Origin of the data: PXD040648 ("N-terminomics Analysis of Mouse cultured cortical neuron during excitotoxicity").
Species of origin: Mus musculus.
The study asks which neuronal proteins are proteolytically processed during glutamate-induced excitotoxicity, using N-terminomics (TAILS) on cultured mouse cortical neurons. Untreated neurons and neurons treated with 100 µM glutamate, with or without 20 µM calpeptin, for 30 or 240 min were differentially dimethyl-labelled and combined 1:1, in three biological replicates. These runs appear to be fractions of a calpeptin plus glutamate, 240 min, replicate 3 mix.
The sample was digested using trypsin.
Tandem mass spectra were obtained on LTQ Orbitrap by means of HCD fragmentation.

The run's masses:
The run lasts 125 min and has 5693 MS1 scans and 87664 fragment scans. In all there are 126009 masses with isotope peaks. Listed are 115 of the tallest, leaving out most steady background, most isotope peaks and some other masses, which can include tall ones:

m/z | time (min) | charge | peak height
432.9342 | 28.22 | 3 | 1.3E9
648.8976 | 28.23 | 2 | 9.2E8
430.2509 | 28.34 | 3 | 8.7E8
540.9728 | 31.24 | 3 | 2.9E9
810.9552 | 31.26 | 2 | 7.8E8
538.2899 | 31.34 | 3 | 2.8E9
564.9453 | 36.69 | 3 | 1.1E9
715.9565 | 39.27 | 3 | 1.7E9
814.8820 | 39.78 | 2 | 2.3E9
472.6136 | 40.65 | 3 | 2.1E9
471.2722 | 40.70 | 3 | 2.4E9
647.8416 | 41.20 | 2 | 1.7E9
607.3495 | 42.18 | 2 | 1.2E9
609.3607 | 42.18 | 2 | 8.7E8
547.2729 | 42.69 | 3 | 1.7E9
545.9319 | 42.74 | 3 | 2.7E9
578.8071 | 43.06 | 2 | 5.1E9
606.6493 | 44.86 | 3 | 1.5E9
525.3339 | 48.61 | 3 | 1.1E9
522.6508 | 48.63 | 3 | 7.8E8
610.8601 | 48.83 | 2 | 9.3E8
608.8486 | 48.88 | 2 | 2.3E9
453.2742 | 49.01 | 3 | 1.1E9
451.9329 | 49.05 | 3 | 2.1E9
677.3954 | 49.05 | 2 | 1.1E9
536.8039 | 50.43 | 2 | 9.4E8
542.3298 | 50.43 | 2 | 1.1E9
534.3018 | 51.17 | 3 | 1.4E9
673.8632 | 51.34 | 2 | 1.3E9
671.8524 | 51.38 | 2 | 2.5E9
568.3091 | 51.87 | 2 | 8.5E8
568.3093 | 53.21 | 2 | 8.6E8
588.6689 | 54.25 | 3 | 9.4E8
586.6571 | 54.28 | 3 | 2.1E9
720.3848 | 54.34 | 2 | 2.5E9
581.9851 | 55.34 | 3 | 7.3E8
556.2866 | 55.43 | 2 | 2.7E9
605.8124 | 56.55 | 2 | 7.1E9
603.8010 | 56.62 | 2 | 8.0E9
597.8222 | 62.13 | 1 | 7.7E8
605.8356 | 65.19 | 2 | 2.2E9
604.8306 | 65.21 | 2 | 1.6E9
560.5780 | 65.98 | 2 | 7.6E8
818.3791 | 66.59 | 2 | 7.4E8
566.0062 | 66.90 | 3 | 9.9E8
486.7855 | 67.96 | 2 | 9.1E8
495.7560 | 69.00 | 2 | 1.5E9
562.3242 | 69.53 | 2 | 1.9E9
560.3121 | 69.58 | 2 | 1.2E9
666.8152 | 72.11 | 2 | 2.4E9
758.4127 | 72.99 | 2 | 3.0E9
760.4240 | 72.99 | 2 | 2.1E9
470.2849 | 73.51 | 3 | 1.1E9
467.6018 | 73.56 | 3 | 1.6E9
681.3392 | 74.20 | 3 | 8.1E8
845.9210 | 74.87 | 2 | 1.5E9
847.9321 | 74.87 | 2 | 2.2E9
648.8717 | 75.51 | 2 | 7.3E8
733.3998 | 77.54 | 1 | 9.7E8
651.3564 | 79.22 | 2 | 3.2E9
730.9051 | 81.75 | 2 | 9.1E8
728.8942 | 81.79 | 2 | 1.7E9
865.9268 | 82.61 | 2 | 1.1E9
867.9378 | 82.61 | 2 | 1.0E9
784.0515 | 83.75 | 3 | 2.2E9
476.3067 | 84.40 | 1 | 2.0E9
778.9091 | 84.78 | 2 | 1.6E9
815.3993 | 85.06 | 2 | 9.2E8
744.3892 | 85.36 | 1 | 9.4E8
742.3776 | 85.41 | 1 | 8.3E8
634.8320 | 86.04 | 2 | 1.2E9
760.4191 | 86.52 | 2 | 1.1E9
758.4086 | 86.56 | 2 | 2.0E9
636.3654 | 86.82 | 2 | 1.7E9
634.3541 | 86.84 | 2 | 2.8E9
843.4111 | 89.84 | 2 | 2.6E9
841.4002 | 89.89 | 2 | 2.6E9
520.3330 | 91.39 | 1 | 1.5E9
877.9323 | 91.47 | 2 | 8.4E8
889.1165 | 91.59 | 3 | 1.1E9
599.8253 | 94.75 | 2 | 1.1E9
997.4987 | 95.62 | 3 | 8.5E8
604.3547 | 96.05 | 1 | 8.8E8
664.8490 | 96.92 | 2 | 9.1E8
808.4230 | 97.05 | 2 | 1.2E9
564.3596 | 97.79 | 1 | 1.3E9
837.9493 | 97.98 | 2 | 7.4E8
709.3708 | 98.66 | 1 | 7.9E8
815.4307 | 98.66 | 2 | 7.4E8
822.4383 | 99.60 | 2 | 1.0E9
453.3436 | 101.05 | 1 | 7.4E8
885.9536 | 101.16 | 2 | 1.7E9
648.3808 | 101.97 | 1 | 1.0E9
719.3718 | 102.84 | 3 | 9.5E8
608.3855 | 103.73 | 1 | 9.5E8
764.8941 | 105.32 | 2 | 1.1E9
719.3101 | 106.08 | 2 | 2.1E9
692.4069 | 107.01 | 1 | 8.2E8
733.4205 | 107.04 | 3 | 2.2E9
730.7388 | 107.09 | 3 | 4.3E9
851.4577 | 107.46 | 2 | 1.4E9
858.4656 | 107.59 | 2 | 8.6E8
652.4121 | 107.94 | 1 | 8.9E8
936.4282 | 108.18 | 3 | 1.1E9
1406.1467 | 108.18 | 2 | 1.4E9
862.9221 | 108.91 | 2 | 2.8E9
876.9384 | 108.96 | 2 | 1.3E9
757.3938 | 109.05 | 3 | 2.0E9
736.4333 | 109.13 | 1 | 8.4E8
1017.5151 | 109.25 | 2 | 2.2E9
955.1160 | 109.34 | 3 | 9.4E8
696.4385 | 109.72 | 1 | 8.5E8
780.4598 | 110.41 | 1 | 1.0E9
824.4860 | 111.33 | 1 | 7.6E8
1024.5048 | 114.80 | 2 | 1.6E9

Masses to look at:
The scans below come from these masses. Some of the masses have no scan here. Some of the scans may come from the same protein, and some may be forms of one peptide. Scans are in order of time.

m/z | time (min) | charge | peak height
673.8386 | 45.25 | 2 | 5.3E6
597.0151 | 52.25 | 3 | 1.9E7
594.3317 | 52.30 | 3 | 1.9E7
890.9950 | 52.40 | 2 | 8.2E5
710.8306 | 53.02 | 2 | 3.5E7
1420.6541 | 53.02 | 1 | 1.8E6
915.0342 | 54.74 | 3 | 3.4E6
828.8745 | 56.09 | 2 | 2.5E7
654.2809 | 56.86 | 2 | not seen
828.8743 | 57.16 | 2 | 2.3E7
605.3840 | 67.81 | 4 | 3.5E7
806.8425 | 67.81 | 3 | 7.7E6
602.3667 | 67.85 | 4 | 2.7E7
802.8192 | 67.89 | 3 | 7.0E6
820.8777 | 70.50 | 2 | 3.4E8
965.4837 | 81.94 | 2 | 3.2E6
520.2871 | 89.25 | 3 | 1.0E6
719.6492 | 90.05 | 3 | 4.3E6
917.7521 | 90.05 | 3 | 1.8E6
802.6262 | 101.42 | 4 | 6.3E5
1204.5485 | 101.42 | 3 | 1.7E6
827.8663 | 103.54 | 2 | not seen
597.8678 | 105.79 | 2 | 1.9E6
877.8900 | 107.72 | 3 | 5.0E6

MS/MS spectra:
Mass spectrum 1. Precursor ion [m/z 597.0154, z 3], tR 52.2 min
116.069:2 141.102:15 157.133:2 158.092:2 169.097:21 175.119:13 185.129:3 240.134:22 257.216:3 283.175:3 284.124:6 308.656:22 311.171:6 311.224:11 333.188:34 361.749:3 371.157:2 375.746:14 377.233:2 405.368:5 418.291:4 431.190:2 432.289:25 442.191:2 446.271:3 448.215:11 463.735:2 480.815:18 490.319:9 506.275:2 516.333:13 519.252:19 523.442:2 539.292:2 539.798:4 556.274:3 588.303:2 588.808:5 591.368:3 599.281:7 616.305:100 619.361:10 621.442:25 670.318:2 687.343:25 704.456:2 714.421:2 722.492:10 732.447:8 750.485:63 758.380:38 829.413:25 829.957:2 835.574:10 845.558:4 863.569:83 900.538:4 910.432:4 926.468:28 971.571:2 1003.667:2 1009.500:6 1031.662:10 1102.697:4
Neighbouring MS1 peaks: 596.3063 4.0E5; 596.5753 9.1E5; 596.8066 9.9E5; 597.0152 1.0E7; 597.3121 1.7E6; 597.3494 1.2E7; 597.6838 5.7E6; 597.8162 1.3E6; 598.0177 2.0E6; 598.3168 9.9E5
Peptide: [Dimethyl:2H(4)]-VIK[Dimethyl:2H(4)]TDELPAAAPADSAR
Confidence: 90%
Other contenders: none found
Labelled peaks:
m/z 175.12: y1
m/z 333.19: y3
m/z 448.22: y4
m/z 519.25: y5
m/z 616.31: y6
m/z 308.66: y6^2
m/z 687.34: y7
m/z 758.38: y8
m/z 829.41: y9
m/z 926.47: y10
m/z 463.74: y10^2
m/z 405.37: b3
m/z 621.44: b5
m/z 311.22: b5^2
m/z 750.49: b6
m/z 375.75: b6^2
m/z 863.57: b7
m/z 432.29: b7^2
m/z 480.82: b8^2
m/z 1031.66: b9
m/z 516.33: b9^2
m/z 1102.70: b10
m/z 158.09: y1-NH3
m/z 431.19: y4-NH3
m/z 599.28: y6-NH3
m/z 670.32: y7-NH3
m/z 845.56: b7-H2O
m/z 722.49: a6
m/z 835.57: a7
m/z 1003.67: a9
m/z 141.10: int PA-CO
m/z 169.10: int PA
m/z 240.13: int PAA
m/z 284.12: int PAD
m/z 311.17: int PAAA
m/z 371.16: int PADS
m/z 377.23: int K[Dimethyl:2H(4)]TD
m/z 442.19: int PADSA
m/z 490.32: int IK[Dimethyl:2H(4)]TD
m/z 506.28: int K[Dimethyl:2H(4)]TDE

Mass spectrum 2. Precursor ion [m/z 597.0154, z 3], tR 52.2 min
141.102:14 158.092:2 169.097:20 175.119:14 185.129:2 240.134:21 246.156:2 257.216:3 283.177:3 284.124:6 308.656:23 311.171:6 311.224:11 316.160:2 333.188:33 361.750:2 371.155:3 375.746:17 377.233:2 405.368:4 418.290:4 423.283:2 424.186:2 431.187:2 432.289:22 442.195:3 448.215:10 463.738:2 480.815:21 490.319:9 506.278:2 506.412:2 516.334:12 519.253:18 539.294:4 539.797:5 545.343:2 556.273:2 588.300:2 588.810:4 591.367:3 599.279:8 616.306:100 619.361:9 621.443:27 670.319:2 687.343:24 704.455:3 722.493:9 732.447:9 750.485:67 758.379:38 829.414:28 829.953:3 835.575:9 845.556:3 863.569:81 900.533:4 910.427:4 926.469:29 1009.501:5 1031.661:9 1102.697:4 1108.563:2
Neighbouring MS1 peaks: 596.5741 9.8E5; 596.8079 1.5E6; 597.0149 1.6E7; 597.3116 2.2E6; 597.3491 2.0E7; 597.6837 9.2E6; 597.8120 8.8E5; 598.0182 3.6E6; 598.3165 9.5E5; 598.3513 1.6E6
Same precursor as scan 1 and at about the same time. The peaks in common include scan 1's y5, y6, y6^2, y7, y8, y9, y10 and y10^2.
Peptide: [Dimethyl:2H(4)]-VIK[Dimethyl:2H(4)]TDELPAAAPADSAR
Confidence: 90%
Other contenders: none found
Labelled peaks:
m/z 175.12: y1
m/z 246.16: y2
m/z 333.19: y3
m/z 448.22: y4
m/z 519.25: y5
m/z 616.31: y6
m/z 308.66: y6^2
m/z 687.34: y7
m/z 758.38: y8
m/z 829.41: y9
m/z 926.47: y10
m/z 463.74: y10^2
m/z 405.37: b3
m/z 506.41: b4
m/z 621.44: b5
m/z 311.22: b5^2
m/z 750.49: b6
m/z 375.75: b6^2
m/z 863.57: b7
m/z 432.29: b7^2
m/z 480.82: b8^2
m/z 1031.66: b9
m/z 516.33: b9^2
m/z 1102.70: b10
m/z 158.09: y1-NH3
m/z 316.16: y3-NH3
m/z 431.19: y4-NH3
m/z 599.28: y6-NH3
m/z 670.32: y7-NH3
m/z 845.56: b7-H2O
m/z 423.28: b7-H2O^2
m/z 722.49: a6
m/z 835.58: a7
m/z 141.10: int PA-CO
m/z 169.10: int PA
m/z 240.13: int PAA
m/z 284.12: int PAD
m/z 311.17: int PAAA
m/z 371.16: int PADS
m/z 377.23: int K[Dimethyl:2H(4)]TD
m/z 442.20: int PADSA
m/z 490.32: int IK[Dimethyl:2H(4)]TD
m/z 506.28: int K[Dimethyl:2H(4)]TDE

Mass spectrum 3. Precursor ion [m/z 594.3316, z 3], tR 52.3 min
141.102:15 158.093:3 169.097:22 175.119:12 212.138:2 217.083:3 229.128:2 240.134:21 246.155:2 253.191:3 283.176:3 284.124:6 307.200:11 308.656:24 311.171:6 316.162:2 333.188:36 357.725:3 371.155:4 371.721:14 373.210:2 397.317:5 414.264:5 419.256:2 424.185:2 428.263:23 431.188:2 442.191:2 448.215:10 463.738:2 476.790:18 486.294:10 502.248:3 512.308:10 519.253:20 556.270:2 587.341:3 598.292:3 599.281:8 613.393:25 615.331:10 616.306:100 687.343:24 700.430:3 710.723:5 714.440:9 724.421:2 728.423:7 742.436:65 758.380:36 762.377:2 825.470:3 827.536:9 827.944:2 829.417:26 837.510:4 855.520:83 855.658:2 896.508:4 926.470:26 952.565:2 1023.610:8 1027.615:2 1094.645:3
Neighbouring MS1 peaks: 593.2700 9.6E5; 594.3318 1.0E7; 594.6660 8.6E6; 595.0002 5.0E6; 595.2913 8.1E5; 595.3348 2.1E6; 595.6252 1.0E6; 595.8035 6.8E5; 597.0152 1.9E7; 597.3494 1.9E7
Relative to scan 1, the neutral mass is about 8.05 Da lighter. Recurring here: scan 1's y5, y6, y6^2, y7, y8, y9, y10 and y10^2. Moved by the same mass, divided by the ion's charge: that scan's b3 to 397.32, b5 to 613.39, b5^2 to 307.20, b6 to 742.44, b6^2 to 371.72.
Peptide: [Dimethyl]-VIK[Dimethyl]TDELPAAAPADSAR
Confidence: 90%
Other contenders: none found
Labelled peaks:
m/z 175.12: y1
m/z 246.16: y2
m/z 333.19: y3
m/z 448.22: y4
m/z 519.25: y5
m/z 616.31: y6
m/z 308.66: y6^2
m/z 687.34: y7
m/z 758.38: y8
m/z 829.42: y9
m/z 926.47: y10
m/z 463.74: y10^2
m/z 397.32: b3
m/z 613.39: b5
m/z 307.20: b5^2
m/z 742.44: b6
m/z 371.72: b6^2
m/z 855.52: b7
m/z 428.26: b7^2
m/z 952.57: b8
m/z 476.79: b8^2
m/z 1023.61: b9
m/z 512.31: b9^2
m/z 1094.65: b10
m/z 158.09: y1-NH3
m/z 229.13: y2-NH3
m/z 316.16: y3-NH3
m/z 431.19: y4-NH3
m/z 598.29: y6-H2O
m/z 599.28: y6-NH3
m/z 724.42: b6-H2O
m/z 837.51: b7-H2O
m/z 419.26: b7-H2O^2
m/z 714.44: a6
m/z 141.10: int PA-CO
m/z 169.10: int PA
m/z 217.08: int TD
m/z 240.13: int PAA
m/z 284.12: int PAD
m/z 311.17: int PAAA
m/z 371.16: int PADS
m/z 373.21: int K[Dimethyl]TD
m/z 442.19: int PADSA
m/z 486.29: int IK[Dimethyl]TD
m/z 502.25: int K[Dimethyl]TDE

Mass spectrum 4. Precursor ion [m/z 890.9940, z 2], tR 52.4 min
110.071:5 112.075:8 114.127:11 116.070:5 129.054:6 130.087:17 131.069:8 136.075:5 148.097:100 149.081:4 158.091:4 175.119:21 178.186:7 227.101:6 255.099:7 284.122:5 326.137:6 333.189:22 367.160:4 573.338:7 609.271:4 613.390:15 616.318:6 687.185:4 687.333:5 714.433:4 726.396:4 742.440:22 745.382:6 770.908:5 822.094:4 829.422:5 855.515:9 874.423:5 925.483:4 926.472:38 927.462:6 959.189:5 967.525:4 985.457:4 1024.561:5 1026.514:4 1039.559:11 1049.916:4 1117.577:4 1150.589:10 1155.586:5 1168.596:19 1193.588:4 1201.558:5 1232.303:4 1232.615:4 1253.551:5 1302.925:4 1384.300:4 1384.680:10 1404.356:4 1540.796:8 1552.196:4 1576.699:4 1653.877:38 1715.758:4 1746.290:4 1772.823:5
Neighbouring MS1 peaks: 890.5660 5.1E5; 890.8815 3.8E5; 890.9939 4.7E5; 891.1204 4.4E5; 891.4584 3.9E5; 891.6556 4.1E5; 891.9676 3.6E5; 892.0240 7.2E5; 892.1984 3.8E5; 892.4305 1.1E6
The same neutral mass as scan 3, at another charge and at about the same time. Shared peaks include scan 3's b5, b6, b7, y1, y3, y7, y9 and y10.
Peptide: [Dimethyl]-VIK[Dimethyl]TDELPAAAPADSAR
Confidence: 90%
Other contenders: none found
Labelled peaks:
m/z 175.12: y1
m/z 333.19: y3
m/z 687.33: y7
m/z 829.42: y9
m/z 926.47: y10
m/z 1039.56: y11
m/z 1168.60: y12
m/z 1384.68: y14
m/z 1540.80: y15
m/z 770.91: y15^2
m/z 1653.88: y16
m/z 613.39: b5
m/z 742.44: b6
m/z 855.52: b7
m/z 158.09: y1-NH3
m/z 1150.59: y12-H2O
m/z 284.12: int PAD

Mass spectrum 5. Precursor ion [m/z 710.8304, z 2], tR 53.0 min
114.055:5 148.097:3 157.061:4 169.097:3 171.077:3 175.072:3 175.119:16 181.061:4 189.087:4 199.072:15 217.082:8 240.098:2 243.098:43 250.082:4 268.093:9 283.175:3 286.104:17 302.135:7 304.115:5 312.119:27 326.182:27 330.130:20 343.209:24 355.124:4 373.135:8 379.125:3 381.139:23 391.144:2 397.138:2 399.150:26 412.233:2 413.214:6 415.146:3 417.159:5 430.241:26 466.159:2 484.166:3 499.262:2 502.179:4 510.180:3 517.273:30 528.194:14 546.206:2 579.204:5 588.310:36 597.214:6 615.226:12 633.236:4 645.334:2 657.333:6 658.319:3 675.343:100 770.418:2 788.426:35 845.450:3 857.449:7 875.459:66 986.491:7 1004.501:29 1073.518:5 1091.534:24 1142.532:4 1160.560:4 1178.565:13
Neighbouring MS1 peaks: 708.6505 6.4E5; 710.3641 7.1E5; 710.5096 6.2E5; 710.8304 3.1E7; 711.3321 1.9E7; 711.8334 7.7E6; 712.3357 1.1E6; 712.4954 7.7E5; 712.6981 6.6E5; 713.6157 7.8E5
Peptide: [Acetyl]-AESSESLSASSPAR
Confidence: 99%
Other contenders: none found
Labelled peaks:
m/z 175.12: y1
m/z 343.21: y3
m/z 430.24: y4
m/z 517.27: y5
m/z 588.31: y6
m/z 675.34: y7
m/z 788.43: y8
m/z 875.46: y9
m/z 1004.50: y10
m/z 1091.53: y11
m/z 1178.57: y12
m/z 114.06: b1
m/z 243.10: b2
m/z 330.13: b3
m/z 417.16: b4
m/z 546.21: b5
m/z 633.24: b6
m/z 326.18: y3-NH3
m/z 412.23: y4-H2O
m/z 413.21: y4-NH3
m/z 499.26: y5-H2O
m/z 657.33: y7-H2O
m/z 658.32: y7-NH3
m/z 770.42: y8-H2O
m/z 857.45: y9-H2O
m/z 986.49: y10-H2O
m/z 1073.52: y11-H2O
m/z 1160.56: y12-H2O
m/z 312.12: b3-H2O
m/z 399.15: b4-H2O
m/z 528.19: b5-H2O
m/z 615.23: b6-H2O
m/z 302.14: a3
m/z 157.06: int SS-H2O
m/z 169.10: int PA
m/z 175.07: int SS
m/z 189.09: int ES-CO
m/z 199.07: int ES-H2O
m/z 217.08: int ES
m/z 286.10: int ESS-H2O
m/z 304.12: int ESS
m/z 391.14: int SSES

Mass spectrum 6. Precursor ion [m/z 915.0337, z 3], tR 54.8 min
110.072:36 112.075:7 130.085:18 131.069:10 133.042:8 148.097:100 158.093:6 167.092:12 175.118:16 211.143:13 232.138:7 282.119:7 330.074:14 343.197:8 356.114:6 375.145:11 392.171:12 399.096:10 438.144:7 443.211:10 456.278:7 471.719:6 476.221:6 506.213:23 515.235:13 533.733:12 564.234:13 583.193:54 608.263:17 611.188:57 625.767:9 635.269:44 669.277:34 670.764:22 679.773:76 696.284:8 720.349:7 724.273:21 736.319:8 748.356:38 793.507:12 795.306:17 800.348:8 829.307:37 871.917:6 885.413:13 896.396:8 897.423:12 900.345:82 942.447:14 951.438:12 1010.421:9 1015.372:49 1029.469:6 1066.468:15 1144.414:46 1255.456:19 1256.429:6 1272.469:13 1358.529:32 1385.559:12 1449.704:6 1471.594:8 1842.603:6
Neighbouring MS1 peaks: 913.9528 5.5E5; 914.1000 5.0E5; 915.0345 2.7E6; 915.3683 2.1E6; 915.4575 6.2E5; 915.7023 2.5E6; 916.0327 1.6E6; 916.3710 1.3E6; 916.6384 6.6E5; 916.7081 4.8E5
Peptide: C[Carbamidomethyl]GESGHLAK[Dimethyl]DC[Carbamidomethyl]DLQEDAC[Carbamidomethyl]YNC[Carbamidomethyl]GR
Confidence: 85%
Other contenders: none of these (prob. 15%)
Labelled peaks:
m/z 175.12: y1
m/z 232.14: y2
m/z 392.17: y3
m/z 506.21: y4
m/z 669.28: y5
m/z 829.31: y6
m/z 900.35: y7
m/z 1015.37: y8
m/z 1144.41: y9
m/z 1272.47: y10
m/z 1385.56: y11
m/z 679.77: b12^2
m/z 736.32: b13^2
m/z 800.35: b14^2
m/z 158.09: y1-NH3
m/z 375.15: y3-NH3
m/z 1255.46: y10-NH3
m/z 951.44: b9-NH3
m/z 476.22: b9-NH3^2
m/z 1066.47: b10-NH3
m/z 533.73: b10-NH3^2
m/z 670.76: b12-H2O^2
m/z 133.04: a1
m/z 282.12: int SGH
m/z 343.20: int AK[Dimethyl]D
m/z 438.14: int C[Carbamidomethyl]YN
m/z 456.28: int LAK[Dimethyl]D
m/z 110.07: H immonium

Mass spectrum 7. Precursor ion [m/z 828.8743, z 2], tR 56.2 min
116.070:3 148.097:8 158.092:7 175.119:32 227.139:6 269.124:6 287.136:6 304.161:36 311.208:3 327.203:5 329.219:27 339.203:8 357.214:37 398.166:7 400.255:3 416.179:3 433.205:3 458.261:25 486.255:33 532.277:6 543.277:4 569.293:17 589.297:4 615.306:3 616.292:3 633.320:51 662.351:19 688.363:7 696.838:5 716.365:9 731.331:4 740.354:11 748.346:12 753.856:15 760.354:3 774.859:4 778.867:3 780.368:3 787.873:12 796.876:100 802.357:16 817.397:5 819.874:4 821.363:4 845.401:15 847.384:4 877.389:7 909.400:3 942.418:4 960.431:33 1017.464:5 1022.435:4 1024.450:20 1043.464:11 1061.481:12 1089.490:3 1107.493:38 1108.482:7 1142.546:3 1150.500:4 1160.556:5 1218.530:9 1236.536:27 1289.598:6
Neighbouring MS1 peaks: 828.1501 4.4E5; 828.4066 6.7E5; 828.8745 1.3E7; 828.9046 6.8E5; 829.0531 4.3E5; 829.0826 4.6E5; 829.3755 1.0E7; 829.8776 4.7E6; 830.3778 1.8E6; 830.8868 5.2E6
Peptide: ASK[Butyryl]EM[Oxidation]FEDTVEER
Confidence: 80%
Other contenders: none of these (prob. 20%)
Labelled peaks:
m/z 175.12: y1
m/z 304.16: y2
m/z 433.21: y3
m/z 532.28: y4
m/z 633.32: y5
m/z 748.35: y6
m/z 877.39: y7
m/z 1024.45: y8
m/z 357.21: b3
m/z 486.26: b4
m/z 909.40: b7
m/z 158.09: y1-NH3
m/z 287.14: y2-NH3
m/z 416.18: y3-NH3
m/z 615.31: y5-H2O
m/z 616.29: y5-NH3
m/z 1107.49: y9-CH4SO
m/z 1236.54: y10-CH4SO
m/z 339.20: b3-H2O
m/z 569.29: b5-CH4SO
m/z 716.37: b6-CH4SO
m/z 845.40: b7-CH4SO
m/z 960.43: b8-CH4SO
m/z 1061.48: b9-CH4SO
m/z 329.22: a3
m/z 458.26: a4
m/z 796.88: precursor-CH4SO^2
m/z 819.87: precursor-H2O^2

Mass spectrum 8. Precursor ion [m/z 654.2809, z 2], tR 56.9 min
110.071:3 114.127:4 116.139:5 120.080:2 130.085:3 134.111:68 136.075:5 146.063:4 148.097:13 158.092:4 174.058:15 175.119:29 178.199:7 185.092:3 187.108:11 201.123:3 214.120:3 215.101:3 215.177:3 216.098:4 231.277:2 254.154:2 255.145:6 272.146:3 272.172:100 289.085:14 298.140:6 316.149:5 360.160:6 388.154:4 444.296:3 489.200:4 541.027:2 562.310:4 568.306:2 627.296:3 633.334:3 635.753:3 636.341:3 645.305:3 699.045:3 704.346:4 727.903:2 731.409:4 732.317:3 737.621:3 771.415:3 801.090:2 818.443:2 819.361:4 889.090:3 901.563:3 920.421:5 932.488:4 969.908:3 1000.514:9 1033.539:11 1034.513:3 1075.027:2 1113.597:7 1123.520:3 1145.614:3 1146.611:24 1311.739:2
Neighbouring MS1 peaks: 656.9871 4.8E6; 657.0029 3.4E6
Peptide: [Acetyl]-MDVTSSSGGGDPR
Confidence: 99%
Other contenders: none found
Labelled peaks:
m/z 175.12: y1
m/z 272.17: y2
m/z 732.32: y8
m/z 819.36: y9
m/z 174.06: b1
m/z 289.09: b2
m/z 388.15: b3
m/z 489.20: b4
m/z 158.09: y1-NH3
m/z 255.15: y2-NH3
m/z 146.06: a1
m/z 360.16: a3
m/z 187.11: int DV-CO
m/z 201.12: int VT
m/z 215.10: int DV
m/z 298.14: int DVT-H2O
m/z 316.15: int DVT

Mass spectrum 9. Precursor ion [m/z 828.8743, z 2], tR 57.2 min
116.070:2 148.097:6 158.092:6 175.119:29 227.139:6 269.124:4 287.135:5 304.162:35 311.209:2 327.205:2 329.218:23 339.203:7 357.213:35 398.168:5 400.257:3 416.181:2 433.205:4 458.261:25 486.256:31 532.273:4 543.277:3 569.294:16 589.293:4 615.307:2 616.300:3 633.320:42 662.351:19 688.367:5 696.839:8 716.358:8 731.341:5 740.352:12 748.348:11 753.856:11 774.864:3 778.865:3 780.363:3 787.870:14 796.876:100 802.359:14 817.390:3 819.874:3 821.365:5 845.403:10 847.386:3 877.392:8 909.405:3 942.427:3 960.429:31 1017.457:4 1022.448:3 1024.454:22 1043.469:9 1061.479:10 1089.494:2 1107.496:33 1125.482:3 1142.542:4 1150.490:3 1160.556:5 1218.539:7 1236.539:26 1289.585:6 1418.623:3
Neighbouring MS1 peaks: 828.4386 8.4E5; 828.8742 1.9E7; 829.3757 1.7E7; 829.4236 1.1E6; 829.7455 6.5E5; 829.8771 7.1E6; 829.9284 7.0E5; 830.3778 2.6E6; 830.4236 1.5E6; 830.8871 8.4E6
Peptide: ASK[Butyryl]EM[Oxidation]FEDTVEER
Confidence: 75%
Other contenders: none of these (prob. 25%)
Labelled peaks:
m/z 175.12: y1
m/z 304.16: y2
m/z 433.21: y3
m/z 532.27: y4
m/z 633.32: y5
m/z 748.35: y6
m/z 877.39: y7
m/z 1024.45: y8
m/z 357.21: b3
m/z 486.26: b4
m/z 780.36: b6
m/z 909.41: b7
m/z 1125.48: b9
m/z 158.09: y1-NH3
m/z 287.14: y2-NH3
m/z 416.18: y3-NH3
m/z 615.31: y5-H2O
m/z 616.30: y5-NH3
m/z 1107.50: y9-CH4SO
m/z 1236.54: y10-CH4SO
m/z 339.20: b3-H2O
m/z 569.29: b5-CH4SO
m/z 716.36: b6-CH4SO
m/z 845.40: b7-CH4SO
m/z 960.43: b8-CH4SO
m/z 1061.48: b9-CH4SO
m/z 1160.56: b10-CH4SO
m/z 1289.59: b11-CH4SO
m/z 329.22: a3
m/z 458.26: a4
m/z 796.88: precursor-CH4SO^2
m/z 819.87: precursor-H2O^2

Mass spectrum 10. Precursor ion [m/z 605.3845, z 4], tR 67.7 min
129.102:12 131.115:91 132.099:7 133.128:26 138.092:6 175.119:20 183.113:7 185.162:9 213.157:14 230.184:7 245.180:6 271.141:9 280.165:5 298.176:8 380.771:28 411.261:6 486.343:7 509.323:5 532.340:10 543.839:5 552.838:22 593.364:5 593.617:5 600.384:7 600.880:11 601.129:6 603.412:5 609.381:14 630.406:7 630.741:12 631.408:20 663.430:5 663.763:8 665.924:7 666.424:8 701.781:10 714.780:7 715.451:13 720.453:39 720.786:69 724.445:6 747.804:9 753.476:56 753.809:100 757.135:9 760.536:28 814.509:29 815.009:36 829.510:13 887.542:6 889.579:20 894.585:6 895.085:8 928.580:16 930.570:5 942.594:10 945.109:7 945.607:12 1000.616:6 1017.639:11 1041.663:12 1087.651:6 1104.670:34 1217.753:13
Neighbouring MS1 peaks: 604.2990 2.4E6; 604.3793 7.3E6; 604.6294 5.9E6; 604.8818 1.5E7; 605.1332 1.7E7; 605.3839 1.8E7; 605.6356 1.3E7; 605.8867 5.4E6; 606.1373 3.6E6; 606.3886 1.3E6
Peptide: [Dimethyl:2H(4)]-QVGNVTK[Dimethyl:2H(4)]PTVIISQEGGK[Dimethyl:2H(4)]VVIR
Confidence: 90%
Other contenders: none found
Labelled peaks:
m/z 175.12: y1
m/z 486.34: y4
m/z 760.54: y7
m/z 380.77: y7^2
m/z 889.58: y8
m/z 1017.64: y9
m/z 509.32: y9^2
m/z 1104.67: y10
m/z 552.84: y10^2
m/z 1217.75: y11
m/z 609.38: y11^2
m/z 665.92: y12^2
m/z 715.45: y13^2
m/z 814.51: y15^2
m/z 894.59: y16^2
m/z 945.11: y17^2
m/z 630.41: y17^3
m/z 663.43: y18^3
m/z 720.45: y20^3
m/z 753.48: y21^3
m/z 1000.62: y9-NH3
m/z 1087.65: y10-NH3
m/z 543.84: y10-H2O^2
m/z 133.13: a1
m/z 600.88: precursor-H2O^4
m/z 601.13: precursor-NH3^4
m/z 271.14: int VGN
m/z 280.17: int PTV-H2O
m/z 298.18: int PTV
m/z 411.26: int PTVI
m/z 630.74: y17^3+i
m/z 663.76: y18^3+i
m/z 666.42: y12^2+i
m/z 720.79: y20^3+i
m/z 753.81: y21^3+i
m/z 815.01: y15^2+i
m/z 895.09: y16^2+i
m/z 945.61: y17^2+i

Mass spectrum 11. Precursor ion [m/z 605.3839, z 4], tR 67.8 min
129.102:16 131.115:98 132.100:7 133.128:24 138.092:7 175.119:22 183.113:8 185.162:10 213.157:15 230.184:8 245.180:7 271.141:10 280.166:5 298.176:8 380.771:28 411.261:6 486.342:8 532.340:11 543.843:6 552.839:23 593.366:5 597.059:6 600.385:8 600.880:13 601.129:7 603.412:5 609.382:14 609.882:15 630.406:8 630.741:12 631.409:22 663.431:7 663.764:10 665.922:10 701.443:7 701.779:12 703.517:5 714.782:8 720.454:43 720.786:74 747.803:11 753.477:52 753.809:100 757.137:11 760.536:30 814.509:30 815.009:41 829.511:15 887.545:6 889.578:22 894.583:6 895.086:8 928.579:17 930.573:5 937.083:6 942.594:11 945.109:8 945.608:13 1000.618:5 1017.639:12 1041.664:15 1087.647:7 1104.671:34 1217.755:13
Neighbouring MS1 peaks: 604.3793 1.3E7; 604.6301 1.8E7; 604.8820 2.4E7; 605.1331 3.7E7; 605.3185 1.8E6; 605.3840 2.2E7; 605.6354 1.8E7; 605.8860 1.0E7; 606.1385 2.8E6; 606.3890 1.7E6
The same precursor as scan 10 and at about the same time. The peaks in common include that scan's y12^2, y15^2, y16^2, y17^2, y17^3, y18^3, y20^3 and y21^3.
Peptide: [Dimethyl:2H(4)]-QVGNVTK[Dimethyl:2H(4)]PTVIISQEGGK[Dimethyl:2H(4)]VVIR
Confidence: 90%
Other contenders: none found
Labelled peaks:
m/z 175.12: y1
m/z 486.34: y4
m/z 703.52: y6
m/z 760.54: y7
m/z 380.77: y7^2
m/z 889.58: y8
m/z 1017.64: y9
m/z 1104.67: y10
m/z 552.84: y10^2
m/z 1217.76: y11
m/z 609.38: y11^2
m/z 665.92: y12^2
m/z 814.51: y15^2
m/z 894.58: y16^2
m/z 945.11: y17^2
m/z 630.41: y17^3
m/z 663.43: y18^3
m/z 720.45: y20^3
m/z 753.48: y21^3
m/z 1000.62: y9-NH3
m/z 1087.65: y10-NH3
m/z 133.13: a1
m/z 600.88: precursor-H2O^4
m/z 601.13: precursor-NH3^4
m/z 271.14: int VGN
m/z 280.17: int PTV-H2O
m/z 298.18: int PTV
m/z 411.26: int PTVI
m/z 609.88: y11^2+i
m/z 630.74: y17^3+i
m/z 663.76: y18^3+i
m/z 720.79: y20^3+i
m/z 753.81: y21^3+i
m/z 815.01: y15^2+i
m/z 895.09: y16^2+i
m/z 945.61: y17^2+i

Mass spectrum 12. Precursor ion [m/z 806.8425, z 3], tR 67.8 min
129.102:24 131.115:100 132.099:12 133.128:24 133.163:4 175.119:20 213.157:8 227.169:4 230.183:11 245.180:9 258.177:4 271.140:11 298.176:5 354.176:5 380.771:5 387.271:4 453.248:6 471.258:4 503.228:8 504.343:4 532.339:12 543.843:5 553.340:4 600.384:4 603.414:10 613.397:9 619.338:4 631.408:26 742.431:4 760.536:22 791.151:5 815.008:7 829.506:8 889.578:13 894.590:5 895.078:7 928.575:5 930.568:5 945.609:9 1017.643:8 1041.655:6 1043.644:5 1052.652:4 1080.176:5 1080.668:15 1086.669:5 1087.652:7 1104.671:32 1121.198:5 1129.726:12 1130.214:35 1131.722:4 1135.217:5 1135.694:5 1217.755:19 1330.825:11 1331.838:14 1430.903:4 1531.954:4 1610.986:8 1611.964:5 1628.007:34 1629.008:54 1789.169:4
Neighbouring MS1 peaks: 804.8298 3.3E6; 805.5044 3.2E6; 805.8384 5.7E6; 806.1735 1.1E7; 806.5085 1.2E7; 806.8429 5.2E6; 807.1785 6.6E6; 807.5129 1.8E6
The same neutral mass as scan 11, at another charge and at about the same time. Recurring here: that scan's y1, y7, y7^2, y8, y9, y10, y11 and y16^2.
Peptide: [Dimethyl:2H(4)]-QVGNVTK[Dimethyl:2H(4)]PTVIISQEGGK[Dimethyl:2H(4)]VVIR
Confidence: 90%
Other contenders: none found
Labelled peaks:
m/z 175.12: y1
m/z 387.27: y3
m/z 760.54: y7
m/z 380.77: y7^2
m/z 889.58: y8
m/z 1017.64: y9
m/z 1104.67: y10
m/z 1217.76: y11
m/z 1628.01: y15
m/z 894.59: y16^2
m/z 1080.18: y20^2
m/z 1086.67: y10-H2O
m/z 1087.65: y10-NH3
m/z 1610.99: y15-NH3
m/z 1121.20: y21-NH3^2
m/z 133.13: a1
m/z 271.14: int VGN
m/z 298.18: int PTV
m/z 1629.01: y15+i

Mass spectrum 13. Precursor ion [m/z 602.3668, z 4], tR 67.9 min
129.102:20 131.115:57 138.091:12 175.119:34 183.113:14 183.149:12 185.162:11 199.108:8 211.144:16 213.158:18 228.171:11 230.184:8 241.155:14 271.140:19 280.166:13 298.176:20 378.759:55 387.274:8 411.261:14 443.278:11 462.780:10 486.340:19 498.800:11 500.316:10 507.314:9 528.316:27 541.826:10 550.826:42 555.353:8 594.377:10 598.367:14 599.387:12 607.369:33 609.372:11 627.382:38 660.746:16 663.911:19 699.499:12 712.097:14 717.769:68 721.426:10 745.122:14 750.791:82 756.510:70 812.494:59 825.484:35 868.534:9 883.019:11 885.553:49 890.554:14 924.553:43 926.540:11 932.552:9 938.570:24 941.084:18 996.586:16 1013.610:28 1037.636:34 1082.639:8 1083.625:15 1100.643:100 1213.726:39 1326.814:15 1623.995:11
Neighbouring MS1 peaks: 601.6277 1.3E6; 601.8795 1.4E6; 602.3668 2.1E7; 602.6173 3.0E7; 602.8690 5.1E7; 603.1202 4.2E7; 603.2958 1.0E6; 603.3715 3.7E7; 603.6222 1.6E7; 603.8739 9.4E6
Peptide: [Dimethyl]-QVGNVTK[Dimethyl]PTVIISQEGGK[Dimethyl]VVIR
Confidence: 90%
Other contenders: none found
Labelled peaks:
m/z 175.12: y1
m/z 387.27: y3
m/z 486.34: y4
m/z 756.51: y7
m/z 378.76: y7^2
m/z 885.55: y8
m/z 443.28: y8^2
m/z 1013.61: y9
m/z 507.31: y9^2
m/z 1100.64: y10
m/z 550.83: y10^2
m/z 1213.73: y11
m/z 607.37: y11^2
m/z 1326.81: y12
m/z 663.91: y12^2
m/z 1624.00: y15
m/z 812.49: y15^2
m/z 890.55: y16^2
m/z 941.08: y17^2
m/z 660.75: y18^3
m/z 717.77: y20^3
m/z 750.79: y21^3
m/z 868.53: y8-NH3
m/z 996.59: y9-NH3
m/z 498.80: y9-NH3^2
m/z 1082.64: y10-H2O
m/z 1083.63: y10-NH3
m/z 598.37: y11-H2O^2
m/z 129.10: a1
m/z 228.17: a2
m/z 199.11: int PT
m/z 271.14: int VGN
m/z 280.17: int PTV-H2O
m/z 298.18: int PTV
m/z 411.26: int PTVI

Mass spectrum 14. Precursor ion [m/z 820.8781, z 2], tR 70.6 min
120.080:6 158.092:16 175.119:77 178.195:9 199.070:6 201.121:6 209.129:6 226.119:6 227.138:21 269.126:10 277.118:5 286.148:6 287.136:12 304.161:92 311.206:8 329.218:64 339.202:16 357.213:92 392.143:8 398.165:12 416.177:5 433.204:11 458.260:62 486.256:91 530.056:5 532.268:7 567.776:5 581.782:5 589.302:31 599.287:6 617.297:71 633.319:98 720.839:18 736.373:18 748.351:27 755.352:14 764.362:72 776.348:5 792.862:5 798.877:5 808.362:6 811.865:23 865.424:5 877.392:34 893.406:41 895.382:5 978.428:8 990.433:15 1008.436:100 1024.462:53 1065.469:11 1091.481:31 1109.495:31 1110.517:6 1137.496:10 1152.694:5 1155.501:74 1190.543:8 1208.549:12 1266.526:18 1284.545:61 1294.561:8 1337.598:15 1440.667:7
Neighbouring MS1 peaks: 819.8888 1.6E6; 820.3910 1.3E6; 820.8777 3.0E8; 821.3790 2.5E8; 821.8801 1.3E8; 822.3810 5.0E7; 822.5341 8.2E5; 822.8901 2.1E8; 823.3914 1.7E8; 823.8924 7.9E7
Peptide: no confident match

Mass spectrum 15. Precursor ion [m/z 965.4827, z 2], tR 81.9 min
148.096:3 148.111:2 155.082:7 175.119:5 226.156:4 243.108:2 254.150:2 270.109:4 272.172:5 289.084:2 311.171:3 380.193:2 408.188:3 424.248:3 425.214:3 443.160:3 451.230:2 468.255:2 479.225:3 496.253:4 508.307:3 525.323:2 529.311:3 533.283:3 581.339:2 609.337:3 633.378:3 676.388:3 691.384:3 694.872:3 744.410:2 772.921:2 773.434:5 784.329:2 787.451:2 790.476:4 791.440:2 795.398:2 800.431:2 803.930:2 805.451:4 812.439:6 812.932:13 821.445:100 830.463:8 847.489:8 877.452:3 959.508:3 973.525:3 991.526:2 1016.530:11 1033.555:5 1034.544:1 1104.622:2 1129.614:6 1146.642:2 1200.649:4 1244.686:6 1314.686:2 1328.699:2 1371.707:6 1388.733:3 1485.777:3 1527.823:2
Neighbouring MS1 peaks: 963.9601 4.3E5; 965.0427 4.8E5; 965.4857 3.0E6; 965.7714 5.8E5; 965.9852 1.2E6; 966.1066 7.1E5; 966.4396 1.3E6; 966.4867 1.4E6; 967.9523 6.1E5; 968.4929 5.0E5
Peptide: [Acetyl]-MDPGVGNALGEGPPAPRPR
Confidence: 99%
Other contenders: none found
Labelled peaks:
m/z 175.12: y1
m/z 272.17: y2
m/z 525.32: y4
m/z 790.48: y7
m/z 847.49: y8
m/z 1033.56: y10
m/z 1146.64: y11
m/z 609.34: y12^2
m/z 1388.73: y14
m/z 694.87: y14^2
m/z 744.41: y15^2
m/z 772.92: y16^2
m/z 821.45: y17^2
m/z 289.08: b2
m/z 443.16: b4
m/z 784.33: b8
m/z 676.39: y6-NH3
m/z 773.43: y7-NH3
m/z 830.46: y8-NH3
m/z 959.51: y9-NH3
m/z 1016.53: y10-NH3
m/z 1129.61: y11-NH3
m/z 1200.65: y12-NH3
m/z 1314.69: y13-NH3
m/z 1371.71: y14-NH3
m/z 1527.82: y16-NH3
m/z 812.44: y17-H2O^2
m/z 812.93: y17-NH3^2
m/z 155.08: int PG
m/z 243.11: int GNA
m/z 254.15: int PGV
m/z 270.11: int DPG
m/z 311.17: int PGVG
m/z 425.21: int PGVGN
m/z 496.25: int PGVGNA

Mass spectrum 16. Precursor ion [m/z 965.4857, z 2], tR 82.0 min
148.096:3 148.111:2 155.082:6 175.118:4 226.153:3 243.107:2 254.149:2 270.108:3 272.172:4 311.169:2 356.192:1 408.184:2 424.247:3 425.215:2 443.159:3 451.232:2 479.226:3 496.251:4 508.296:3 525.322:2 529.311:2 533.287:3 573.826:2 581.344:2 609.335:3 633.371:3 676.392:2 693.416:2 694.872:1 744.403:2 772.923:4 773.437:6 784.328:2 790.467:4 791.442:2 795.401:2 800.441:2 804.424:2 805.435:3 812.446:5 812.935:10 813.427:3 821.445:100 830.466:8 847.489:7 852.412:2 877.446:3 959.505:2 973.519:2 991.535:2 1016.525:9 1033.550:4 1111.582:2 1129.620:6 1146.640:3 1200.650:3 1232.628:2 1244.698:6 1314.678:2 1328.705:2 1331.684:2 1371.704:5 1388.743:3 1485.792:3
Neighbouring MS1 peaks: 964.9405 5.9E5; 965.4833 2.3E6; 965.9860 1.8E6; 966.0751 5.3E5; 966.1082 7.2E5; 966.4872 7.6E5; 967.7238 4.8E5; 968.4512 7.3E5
The same precursor as scan 15 and at about the same time. Recurring here: scan 15's y10, y11, y12^2, y14, y14^2, y15^2, y16^2 and y17^2.
Peptide: [Acetyl]-MDPGVGNALGEGPPAPRPR
Confidence: 99%
Other contenders: none found
Labelled peaks:
m/z 175.12: y1
m/z 272.17: y2
m/z 525.32: y4
m/z 693.42: y6
m/z 790.47: y7
m/z 847.49: y8
m/z 1033.55: y10
m/z 1146.64: y11
m/z 573.83: y11^2
m/z 609.34: y12^2
m/z 1388.74: y14
m/z 694.87: y14^2
m/z 744.40: y15^2
m/z 772.92: y16^2
m/z 821.45: y17^2
m/z 443.16: b4
m/z 784.33: b8
m/z 508.30: y4-NH3
m/z 676.39: y6-NH3
m/z 773.44: y7-NH3
m/z 830.47: y8-NH3
m/z 959.51: y9-NH3
m/z 1016.53: y10-NH3
m/z 1129.62: y11-NH3
m/z 1200.65: y12-NH3
m/z 1314.68: y13-NH3
m/z 1371.70: y14-NH3
m/z 812.45: y17-H2O^2
m/z 812.94: y17-NH3^2
m/z 155.08: int PG
m/z 243.11: int GNA
m/z 254.15: int PGV
m/z 270.11: int DPG
m/z 311.17: int PGVG
m/z 356.19: int GNAL
m/z 425.22: int PGVGN
m/z 496.25: int PGVGNA

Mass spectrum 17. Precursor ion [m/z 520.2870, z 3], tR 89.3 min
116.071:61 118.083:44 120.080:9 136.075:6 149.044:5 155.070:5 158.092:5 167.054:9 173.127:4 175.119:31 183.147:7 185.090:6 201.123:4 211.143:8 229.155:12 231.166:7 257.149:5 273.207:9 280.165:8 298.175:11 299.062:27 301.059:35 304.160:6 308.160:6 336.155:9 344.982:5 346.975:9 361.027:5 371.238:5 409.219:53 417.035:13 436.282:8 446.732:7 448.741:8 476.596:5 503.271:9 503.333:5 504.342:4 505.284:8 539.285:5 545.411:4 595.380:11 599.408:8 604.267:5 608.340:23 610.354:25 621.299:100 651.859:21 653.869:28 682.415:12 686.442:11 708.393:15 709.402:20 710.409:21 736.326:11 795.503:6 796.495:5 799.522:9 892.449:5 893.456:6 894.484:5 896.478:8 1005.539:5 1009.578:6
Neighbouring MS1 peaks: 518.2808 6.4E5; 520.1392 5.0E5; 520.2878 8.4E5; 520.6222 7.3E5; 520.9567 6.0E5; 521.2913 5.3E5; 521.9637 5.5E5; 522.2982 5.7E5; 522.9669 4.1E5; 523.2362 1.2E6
Peptide: [Dimethyl]-DISPLLK[Dimethyl]DPDSFR
Confidence: 90%
Other contenders: none found
Labelled peaks:
m/z 175.12: y1
m/z 409.22: y3
m/z 621.30: y5
m/z 736.33: y6
m/z 892.45: y7
m/z 446.73: y7^2
m/z 1005.54: y8
m/z 503.27: y8^2
m/z 608.34: y10^2
m/z 651.86: y11^2
m/z 708.39: y12^2
m/z 257.15: b2
m/z 158.09: y1-NH3
m/z 604.27: y5-NH3
m/z 116.07: a1
m/z 229.16: a2
m/z 173.13: int IS-CO
m/z 183.15: int PL-CO
m/z 185.09: int SP
m/z 201.12: int IS
m/z 211.14: int PL
m/z 280.17: int ISP-H2O
m/z 298.18: int ISP
m/z 595.38: int PLLK[Dimethyl]D
m/z 120.08: F immonium
m/z 893.46: y7+i

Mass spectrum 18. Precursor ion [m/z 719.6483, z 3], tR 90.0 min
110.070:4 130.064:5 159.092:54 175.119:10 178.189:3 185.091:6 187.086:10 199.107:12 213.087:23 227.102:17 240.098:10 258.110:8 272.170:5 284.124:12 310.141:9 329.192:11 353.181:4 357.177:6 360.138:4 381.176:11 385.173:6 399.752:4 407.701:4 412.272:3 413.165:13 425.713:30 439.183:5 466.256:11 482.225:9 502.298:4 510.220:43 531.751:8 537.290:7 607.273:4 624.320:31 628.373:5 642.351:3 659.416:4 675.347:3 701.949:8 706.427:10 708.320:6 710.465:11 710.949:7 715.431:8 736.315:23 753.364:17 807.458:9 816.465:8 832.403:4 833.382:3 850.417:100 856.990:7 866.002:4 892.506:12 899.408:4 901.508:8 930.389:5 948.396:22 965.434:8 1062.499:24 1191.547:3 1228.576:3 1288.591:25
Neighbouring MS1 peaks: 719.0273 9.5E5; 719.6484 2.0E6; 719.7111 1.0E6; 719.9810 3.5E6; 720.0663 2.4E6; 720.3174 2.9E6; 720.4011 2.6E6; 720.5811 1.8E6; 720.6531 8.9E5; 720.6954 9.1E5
Peptide: [Acetyl]-MWPPDAEPEPDPESAHGPR
Confidence: 99%
Other contenders: none found
Labelled peaks:
m/z 175.12: y1
m/z 272.17: y2
m/z 329.19: y3
m/z 466.26: y4
m/z 537.29: y5
m/z 624.32: y6
m/z 753.36: y7
m/z 850.42: y8
m/z 425.71: y8^2
m/z 965.43: y9
m/z 1062.50: y10
m/z 531.75: y10^2
m/z 1191.55: y11
m/z 1288.59: y12
m/z 899.41: y17^2
m/z 360.14: b2
m/z 832.40: y8-H2O
m/z 833.38: y8-NH3
m/z 439.18: b3-H2O
m/z 948.40: b8-H2O
m/z 185.09: int PD-CO
m/z 199.11: int EP-CO
m/z 213.09: int PD
m/z 227.10: int EP
m/z 284.12: int PDA
m/z 310.14: int PPD
m/z 381.18: int PPDA
m/z 385.17: int PESA
m/z 413.17: int PDAE
m/z 510.22: int PPDAE
m/z 607.27: int PPDAEP
m/z 110.07: H immonium
m/z 159.09: W immonium

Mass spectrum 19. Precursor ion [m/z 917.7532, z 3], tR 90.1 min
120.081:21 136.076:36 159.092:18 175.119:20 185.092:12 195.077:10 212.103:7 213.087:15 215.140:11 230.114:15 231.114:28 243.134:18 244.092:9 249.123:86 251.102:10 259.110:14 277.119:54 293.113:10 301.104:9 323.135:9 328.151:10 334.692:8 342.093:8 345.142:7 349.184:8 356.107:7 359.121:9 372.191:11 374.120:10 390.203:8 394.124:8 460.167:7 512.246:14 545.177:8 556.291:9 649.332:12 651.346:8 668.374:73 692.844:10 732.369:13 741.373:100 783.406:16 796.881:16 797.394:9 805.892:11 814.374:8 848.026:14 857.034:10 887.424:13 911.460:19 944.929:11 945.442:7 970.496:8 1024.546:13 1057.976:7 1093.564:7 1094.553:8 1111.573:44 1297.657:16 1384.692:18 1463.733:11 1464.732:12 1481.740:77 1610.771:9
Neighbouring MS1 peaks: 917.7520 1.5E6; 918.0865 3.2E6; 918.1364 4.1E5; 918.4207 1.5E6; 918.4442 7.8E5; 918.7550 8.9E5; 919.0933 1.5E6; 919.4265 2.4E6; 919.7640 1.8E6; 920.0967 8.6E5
Peptide: EFLETQDDYEPSWSLQDK[Dimethyl]YSSR
Confidence: 90%
Other contenders: none found
Labelled peaks:
m/z 175.12: y1
m/z 349.18: y3
m/z 512.25: y4
m/z 668.37: y5
m/z 334.69: y5^2
m/z 783.41: y6
m/z 911.46: y7
m/z 1024.55: y8
m/z 1111.57: y9
m/z 556.29: y9^2
m/z 1297.66: y10
m/z 649.33: y10^2
m/z 1384.69: y11
m/z 692.84: y11^2
m/z 1481.74: y12
m/z 741.37: y12^2
m/z 1610.77: y13
m/z 805.89: y13^2
m/z 887.42: y14^2
m/z 944.93: y15^2
m/z 277.12: b2
m/z 390.20: b3
m/z 651.35: y5-NH3
m/z 1093.56: y9-H2O
m/z 1094.55: y9-NH3
m/z 1463.73: y12-H2O
m/z 1464.73: y12-NH3
m/z 732.37: y12-H2O^2
m/z 796.88: y13-H2O^2
m/z 797.39: y13-NH3^2
m/z 1057.98: y17-NH3^2
m/z 259.11: b2-H2O
m/z 372.19: b3-H2O
m/z 249.12: a2
m/z 185.09: int PS
m/z 212.10: int TQ-H2O
m/z 215.14: int LE-CO
m/z 230.11: int TQ
m/z 243.13: int LE
m/z 244.09: int QD
m/z 251.10: int YS
m/z 293.11: int YE
m/z 345.14: int TQD
m/z 359.12: int QDD
m/z 394.12: int DDY
m/z 460.17: int TQDD
m/z 120.08: F immonium
m/z 136.08: Y immonium
m/z 159.09: W immonium

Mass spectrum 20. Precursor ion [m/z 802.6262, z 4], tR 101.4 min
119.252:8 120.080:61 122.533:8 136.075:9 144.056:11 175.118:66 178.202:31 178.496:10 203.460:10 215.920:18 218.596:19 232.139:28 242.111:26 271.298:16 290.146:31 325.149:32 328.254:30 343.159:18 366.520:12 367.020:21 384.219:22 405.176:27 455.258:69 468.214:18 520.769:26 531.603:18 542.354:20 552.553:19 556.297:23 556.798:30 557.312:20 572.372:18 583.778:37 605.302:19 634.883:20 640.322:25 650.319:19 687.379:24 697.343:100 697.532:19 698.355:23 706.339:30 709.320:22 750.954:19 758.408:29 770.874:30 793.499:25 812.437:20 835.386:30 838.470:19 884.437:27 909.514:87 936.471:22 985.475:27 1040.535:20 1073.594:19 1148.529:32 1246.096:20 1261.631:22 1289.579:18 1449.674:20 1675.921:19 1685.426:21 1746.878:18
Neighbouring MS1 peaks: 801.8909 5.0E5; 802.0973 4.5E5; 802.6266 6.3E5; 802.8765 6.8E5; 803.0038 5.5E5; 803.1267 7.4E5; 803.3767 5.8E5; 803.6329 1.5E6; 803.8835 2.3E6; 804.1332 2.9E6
Peptide: [Dimethyl]-TQC[Carbamidomethyl]TFK[Dimethyl]NTEINFQLGEEFEETSIDDR
Confidence: 40%
Other contenders: none of these (prob. 60%)
Labelled peaks:
m/z 175.12: y1
m/z 290.15: y2
m/z 405.18: y3
m/z 706.34: y6
m/z 835.39: y7
m/z 936.47: b7
m/z 583.78: b9^2
m/z 640.32: b10^2
m/z 697.34: b11^2
m/z 770.87: b12^2
m/z 1148.53: b9-H2O
m/z 1261.63: b10-H2O
m/z 120.08: F immonium

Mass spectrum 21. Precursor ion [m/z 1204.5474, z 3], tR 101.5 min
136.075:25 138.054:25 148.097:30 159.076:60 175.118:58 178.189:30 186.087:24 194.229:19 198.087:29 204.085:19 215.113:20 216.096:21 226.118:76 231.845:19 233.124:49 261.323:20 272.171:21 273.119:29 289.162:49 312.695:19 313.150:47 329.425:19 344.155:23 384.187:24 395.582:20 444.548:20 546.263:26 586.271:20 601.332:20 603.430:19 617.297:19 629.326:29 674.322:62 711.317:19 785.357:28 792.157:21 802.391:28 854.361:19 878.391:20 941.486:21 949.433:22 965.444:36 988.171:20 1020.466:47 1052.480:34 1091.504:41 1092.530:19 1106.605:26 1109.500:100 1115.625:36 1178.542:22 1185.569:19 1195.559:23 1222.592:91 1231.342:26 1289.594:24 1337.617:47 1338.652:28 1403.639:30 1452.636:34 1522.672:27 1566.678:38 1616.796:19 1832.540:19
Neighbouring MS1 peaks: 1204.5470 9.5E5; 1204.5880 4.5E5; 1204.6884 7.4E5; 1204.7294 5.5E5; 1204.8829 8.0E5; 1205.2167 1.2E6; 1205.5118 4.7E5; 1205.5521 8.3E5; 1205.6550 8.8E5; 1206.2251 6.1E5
Peptide: no reliable match

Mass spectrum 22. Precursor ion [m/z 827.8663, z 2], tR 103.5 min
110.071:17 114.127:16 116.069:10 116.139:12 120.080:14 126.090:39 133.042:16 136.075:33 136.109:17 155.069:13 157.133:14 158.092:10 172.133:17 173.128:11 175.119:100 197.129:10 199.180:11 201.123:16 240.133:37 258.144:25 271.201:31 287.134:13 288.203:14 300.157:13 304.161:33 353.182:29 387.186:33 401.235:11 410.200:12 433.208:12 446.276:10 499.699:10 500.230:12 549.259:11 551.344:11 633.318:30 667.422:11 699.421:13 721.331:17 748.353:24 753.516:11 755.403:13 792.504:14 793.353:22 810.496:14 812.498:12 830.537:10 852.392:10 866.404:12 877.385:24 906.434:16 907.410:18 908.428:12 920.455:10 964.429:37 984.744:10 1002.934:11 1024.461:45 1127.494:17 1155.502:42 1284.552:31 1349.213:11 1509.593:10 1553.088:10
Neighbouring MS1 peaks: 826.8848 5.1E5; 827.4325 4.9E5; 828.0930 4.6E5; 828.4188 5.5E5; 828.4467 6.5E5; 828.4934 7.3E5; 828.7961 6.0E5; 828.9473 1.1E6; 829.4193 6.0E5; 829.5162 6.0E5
Peptide: [Acetyl]-ASK[Acetyl]EMFEDTVEER
Confidence: 99%
Other contenders: none found
Labelled peaks:
m/z 175.12: y1
m/z 304.16: y2
m/z 433.21: y3
m/z 633.32: y5
m/z 748.35: y6
m/z 877.39: y7
m/z 1024.46: y8
m/z 1155.50: y9
m/z 1284.55: y10
m/z 500.23: b4
m/z 158.09: y1-NH3
m/z 287.13: y2-NH3
m/z 353.18: b3-H2O
m/z 387.19: int SK[Acetyl]E
m/z 120.08: F immonium
m/z 126.09: K(ac)-NH3 immonium

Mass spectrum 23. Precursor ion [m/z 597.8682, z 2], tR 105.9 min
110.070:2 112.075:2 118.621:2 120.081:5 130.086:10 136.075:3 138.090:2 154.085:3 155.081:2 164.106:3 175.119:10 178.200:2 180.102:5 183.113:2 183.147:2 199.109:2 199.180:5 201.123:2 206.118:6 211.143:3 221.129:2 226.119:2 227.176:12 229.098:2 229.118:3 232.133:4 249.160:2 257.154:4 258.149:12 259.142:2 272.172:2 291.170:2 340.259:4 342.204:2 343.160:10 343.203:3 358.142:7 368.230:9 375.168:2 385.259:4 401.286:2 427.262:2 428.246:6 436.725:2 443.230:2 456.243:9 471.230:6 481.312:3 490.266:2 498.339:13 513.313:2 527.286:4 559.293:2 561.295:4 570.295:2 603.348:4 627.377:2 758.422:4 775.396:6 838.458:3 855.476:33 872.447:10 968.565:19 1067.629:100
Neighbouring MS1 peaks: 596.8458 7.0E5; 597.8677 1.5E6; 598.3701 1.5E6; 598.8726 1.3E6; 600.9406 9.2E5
Peptide: [Dimethyl]-VVLPMELPIR
Confidence: 90%
Other contenders: none found
Labelled peaks:
m/z 175.12: y1
m/z 385.26: y3
m/z 498.34: y4
m/z 627.38: y5
m/z 758.42: y6
m/z 855.48: y7
m/z 428.25: y7^2
m/z 968.57: y8
m/z 1067.63: y9
m/z 227.18: b2
m/z 340.26: b3
m/z 368.23: y3-NH3
m/z 481.31: y4-NH3
m/z 838.46: y7-NH3
m/z 199.18: a2
m/z 211.14: int LP
m/z 358.14: int PME
m/z 471.23: int LPME

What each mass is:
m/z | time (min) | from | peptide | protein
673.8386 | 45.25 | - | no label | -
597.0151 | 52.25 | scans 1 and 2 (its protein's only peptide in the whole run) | [Dimethyl:2H(4)]-VIK[Dimethyl:2H(4)]TDELPAAAPADSAR | Cluh (rests on one peptide)
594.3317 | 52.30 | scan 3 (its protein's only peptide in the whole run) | [Dimethyl]-VIK[Dimethyl]TDELPAAAPADSAR | Cluh (rests on one peptide)
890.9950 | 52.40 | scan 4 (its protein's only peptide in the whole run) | [Dimethyl]-VIK[Dimethyl]TDELPAAAPADSAR | Cluh (rests on one peptide)
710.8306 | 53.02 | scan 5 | [Acetyl]-AESSESLSASSPAR | Mcm2
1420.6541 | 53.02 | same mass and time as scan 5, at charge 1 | [Acetyl]-AESSESLSASSPAR | Mcm2
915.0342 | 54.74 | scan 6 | C[Carbamidomethyl]GESGHLAK[Dimethyl]DC[Carbamidomethyl]DLQEDAC[Carbamidomethyl]YNC[Carbamidomethyl]GR | Cnbp (or a close relative)
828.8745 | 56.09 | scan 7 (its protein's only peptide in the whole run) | ASK[Butyryl]EM[Oxidation]FEDTVEER (uncertain) | Rbbp7, if the peptide is right (rests on one peptide)
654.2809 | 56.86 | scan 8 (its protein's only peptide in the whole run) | [Acetyl]-MDVTSSSGGGDPR | Cmip (rests on one peptide)
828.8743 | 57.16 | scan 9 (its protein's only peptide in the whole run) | ASK[Butyryl]EM[Oxidation]FEDTVEER (uncertain) | Rbbp7, if the peptide is right (rests on one peptide)
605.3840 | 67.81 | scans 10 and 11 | [Dimethyl:2H(4)]-QVGNVTK[Dimethyl:2H(4)]PTVIISQEGGK[Dimethyl:2H(4)]VVIR | Fabp7
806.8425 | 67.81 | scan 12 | [Dimethyl:2H(4)]-QVGNVTK[Dimethyl:2H(4)]PTVIISQEGGK[Dimethyl:2H(4)]VVIR | Fabp7
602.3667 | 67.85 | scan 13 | [Dimethyl]-QVGNVTK[Dimethyl]PTVIISQEGGK[Dimethyl]VVIR | Fabp7
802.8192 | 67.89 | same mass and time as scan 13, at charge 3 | [Dimethyl]-QVGNVTK[Dimethyl]PTVIISQEGGK[Dimethyl]VVIR | Fabp7
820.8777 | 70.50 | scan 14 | no label | -
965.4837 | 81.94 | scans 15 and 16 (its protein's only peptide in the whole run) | [Acetyl]-MDPGVGNALGEGPPAPRPR | Usp43 (rests on one peptide)
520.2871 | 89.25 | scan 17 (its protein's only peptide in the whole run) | [Dimethyl]-DISPLLK[Dimethyl]DPDSFR | Aprt (rests on one peptide)
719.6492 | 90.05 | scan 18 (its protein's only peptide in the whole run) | [Acetyl]-MWPPDAEPEPDPESAHGPR | Cmtm3 (rests on one peptide)
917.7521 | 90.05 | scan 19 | EFLETQDDYEPSWSLQDK[Dimethyl]YSSR | Arfgap1
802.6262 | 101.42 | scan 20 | [Dimethyl]-TQC[Carbamidomethyl]TFK[Dimethyl]NTEINFQLGEEFEETSIDDR (only a guess) | Fabp7, if the peptide is right
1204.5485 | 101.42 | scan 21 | no label | -
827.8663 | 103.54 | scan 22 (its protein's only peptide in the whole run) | [Acetyl]-ASK[Acetyl]EMFEDTVEER | Rbbp7 (rests on one peptide)
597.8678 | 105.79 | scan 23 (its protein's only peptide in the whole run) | [Dimethyl]-VVLPMELPIR | Mtco2 (rests on one peptide)
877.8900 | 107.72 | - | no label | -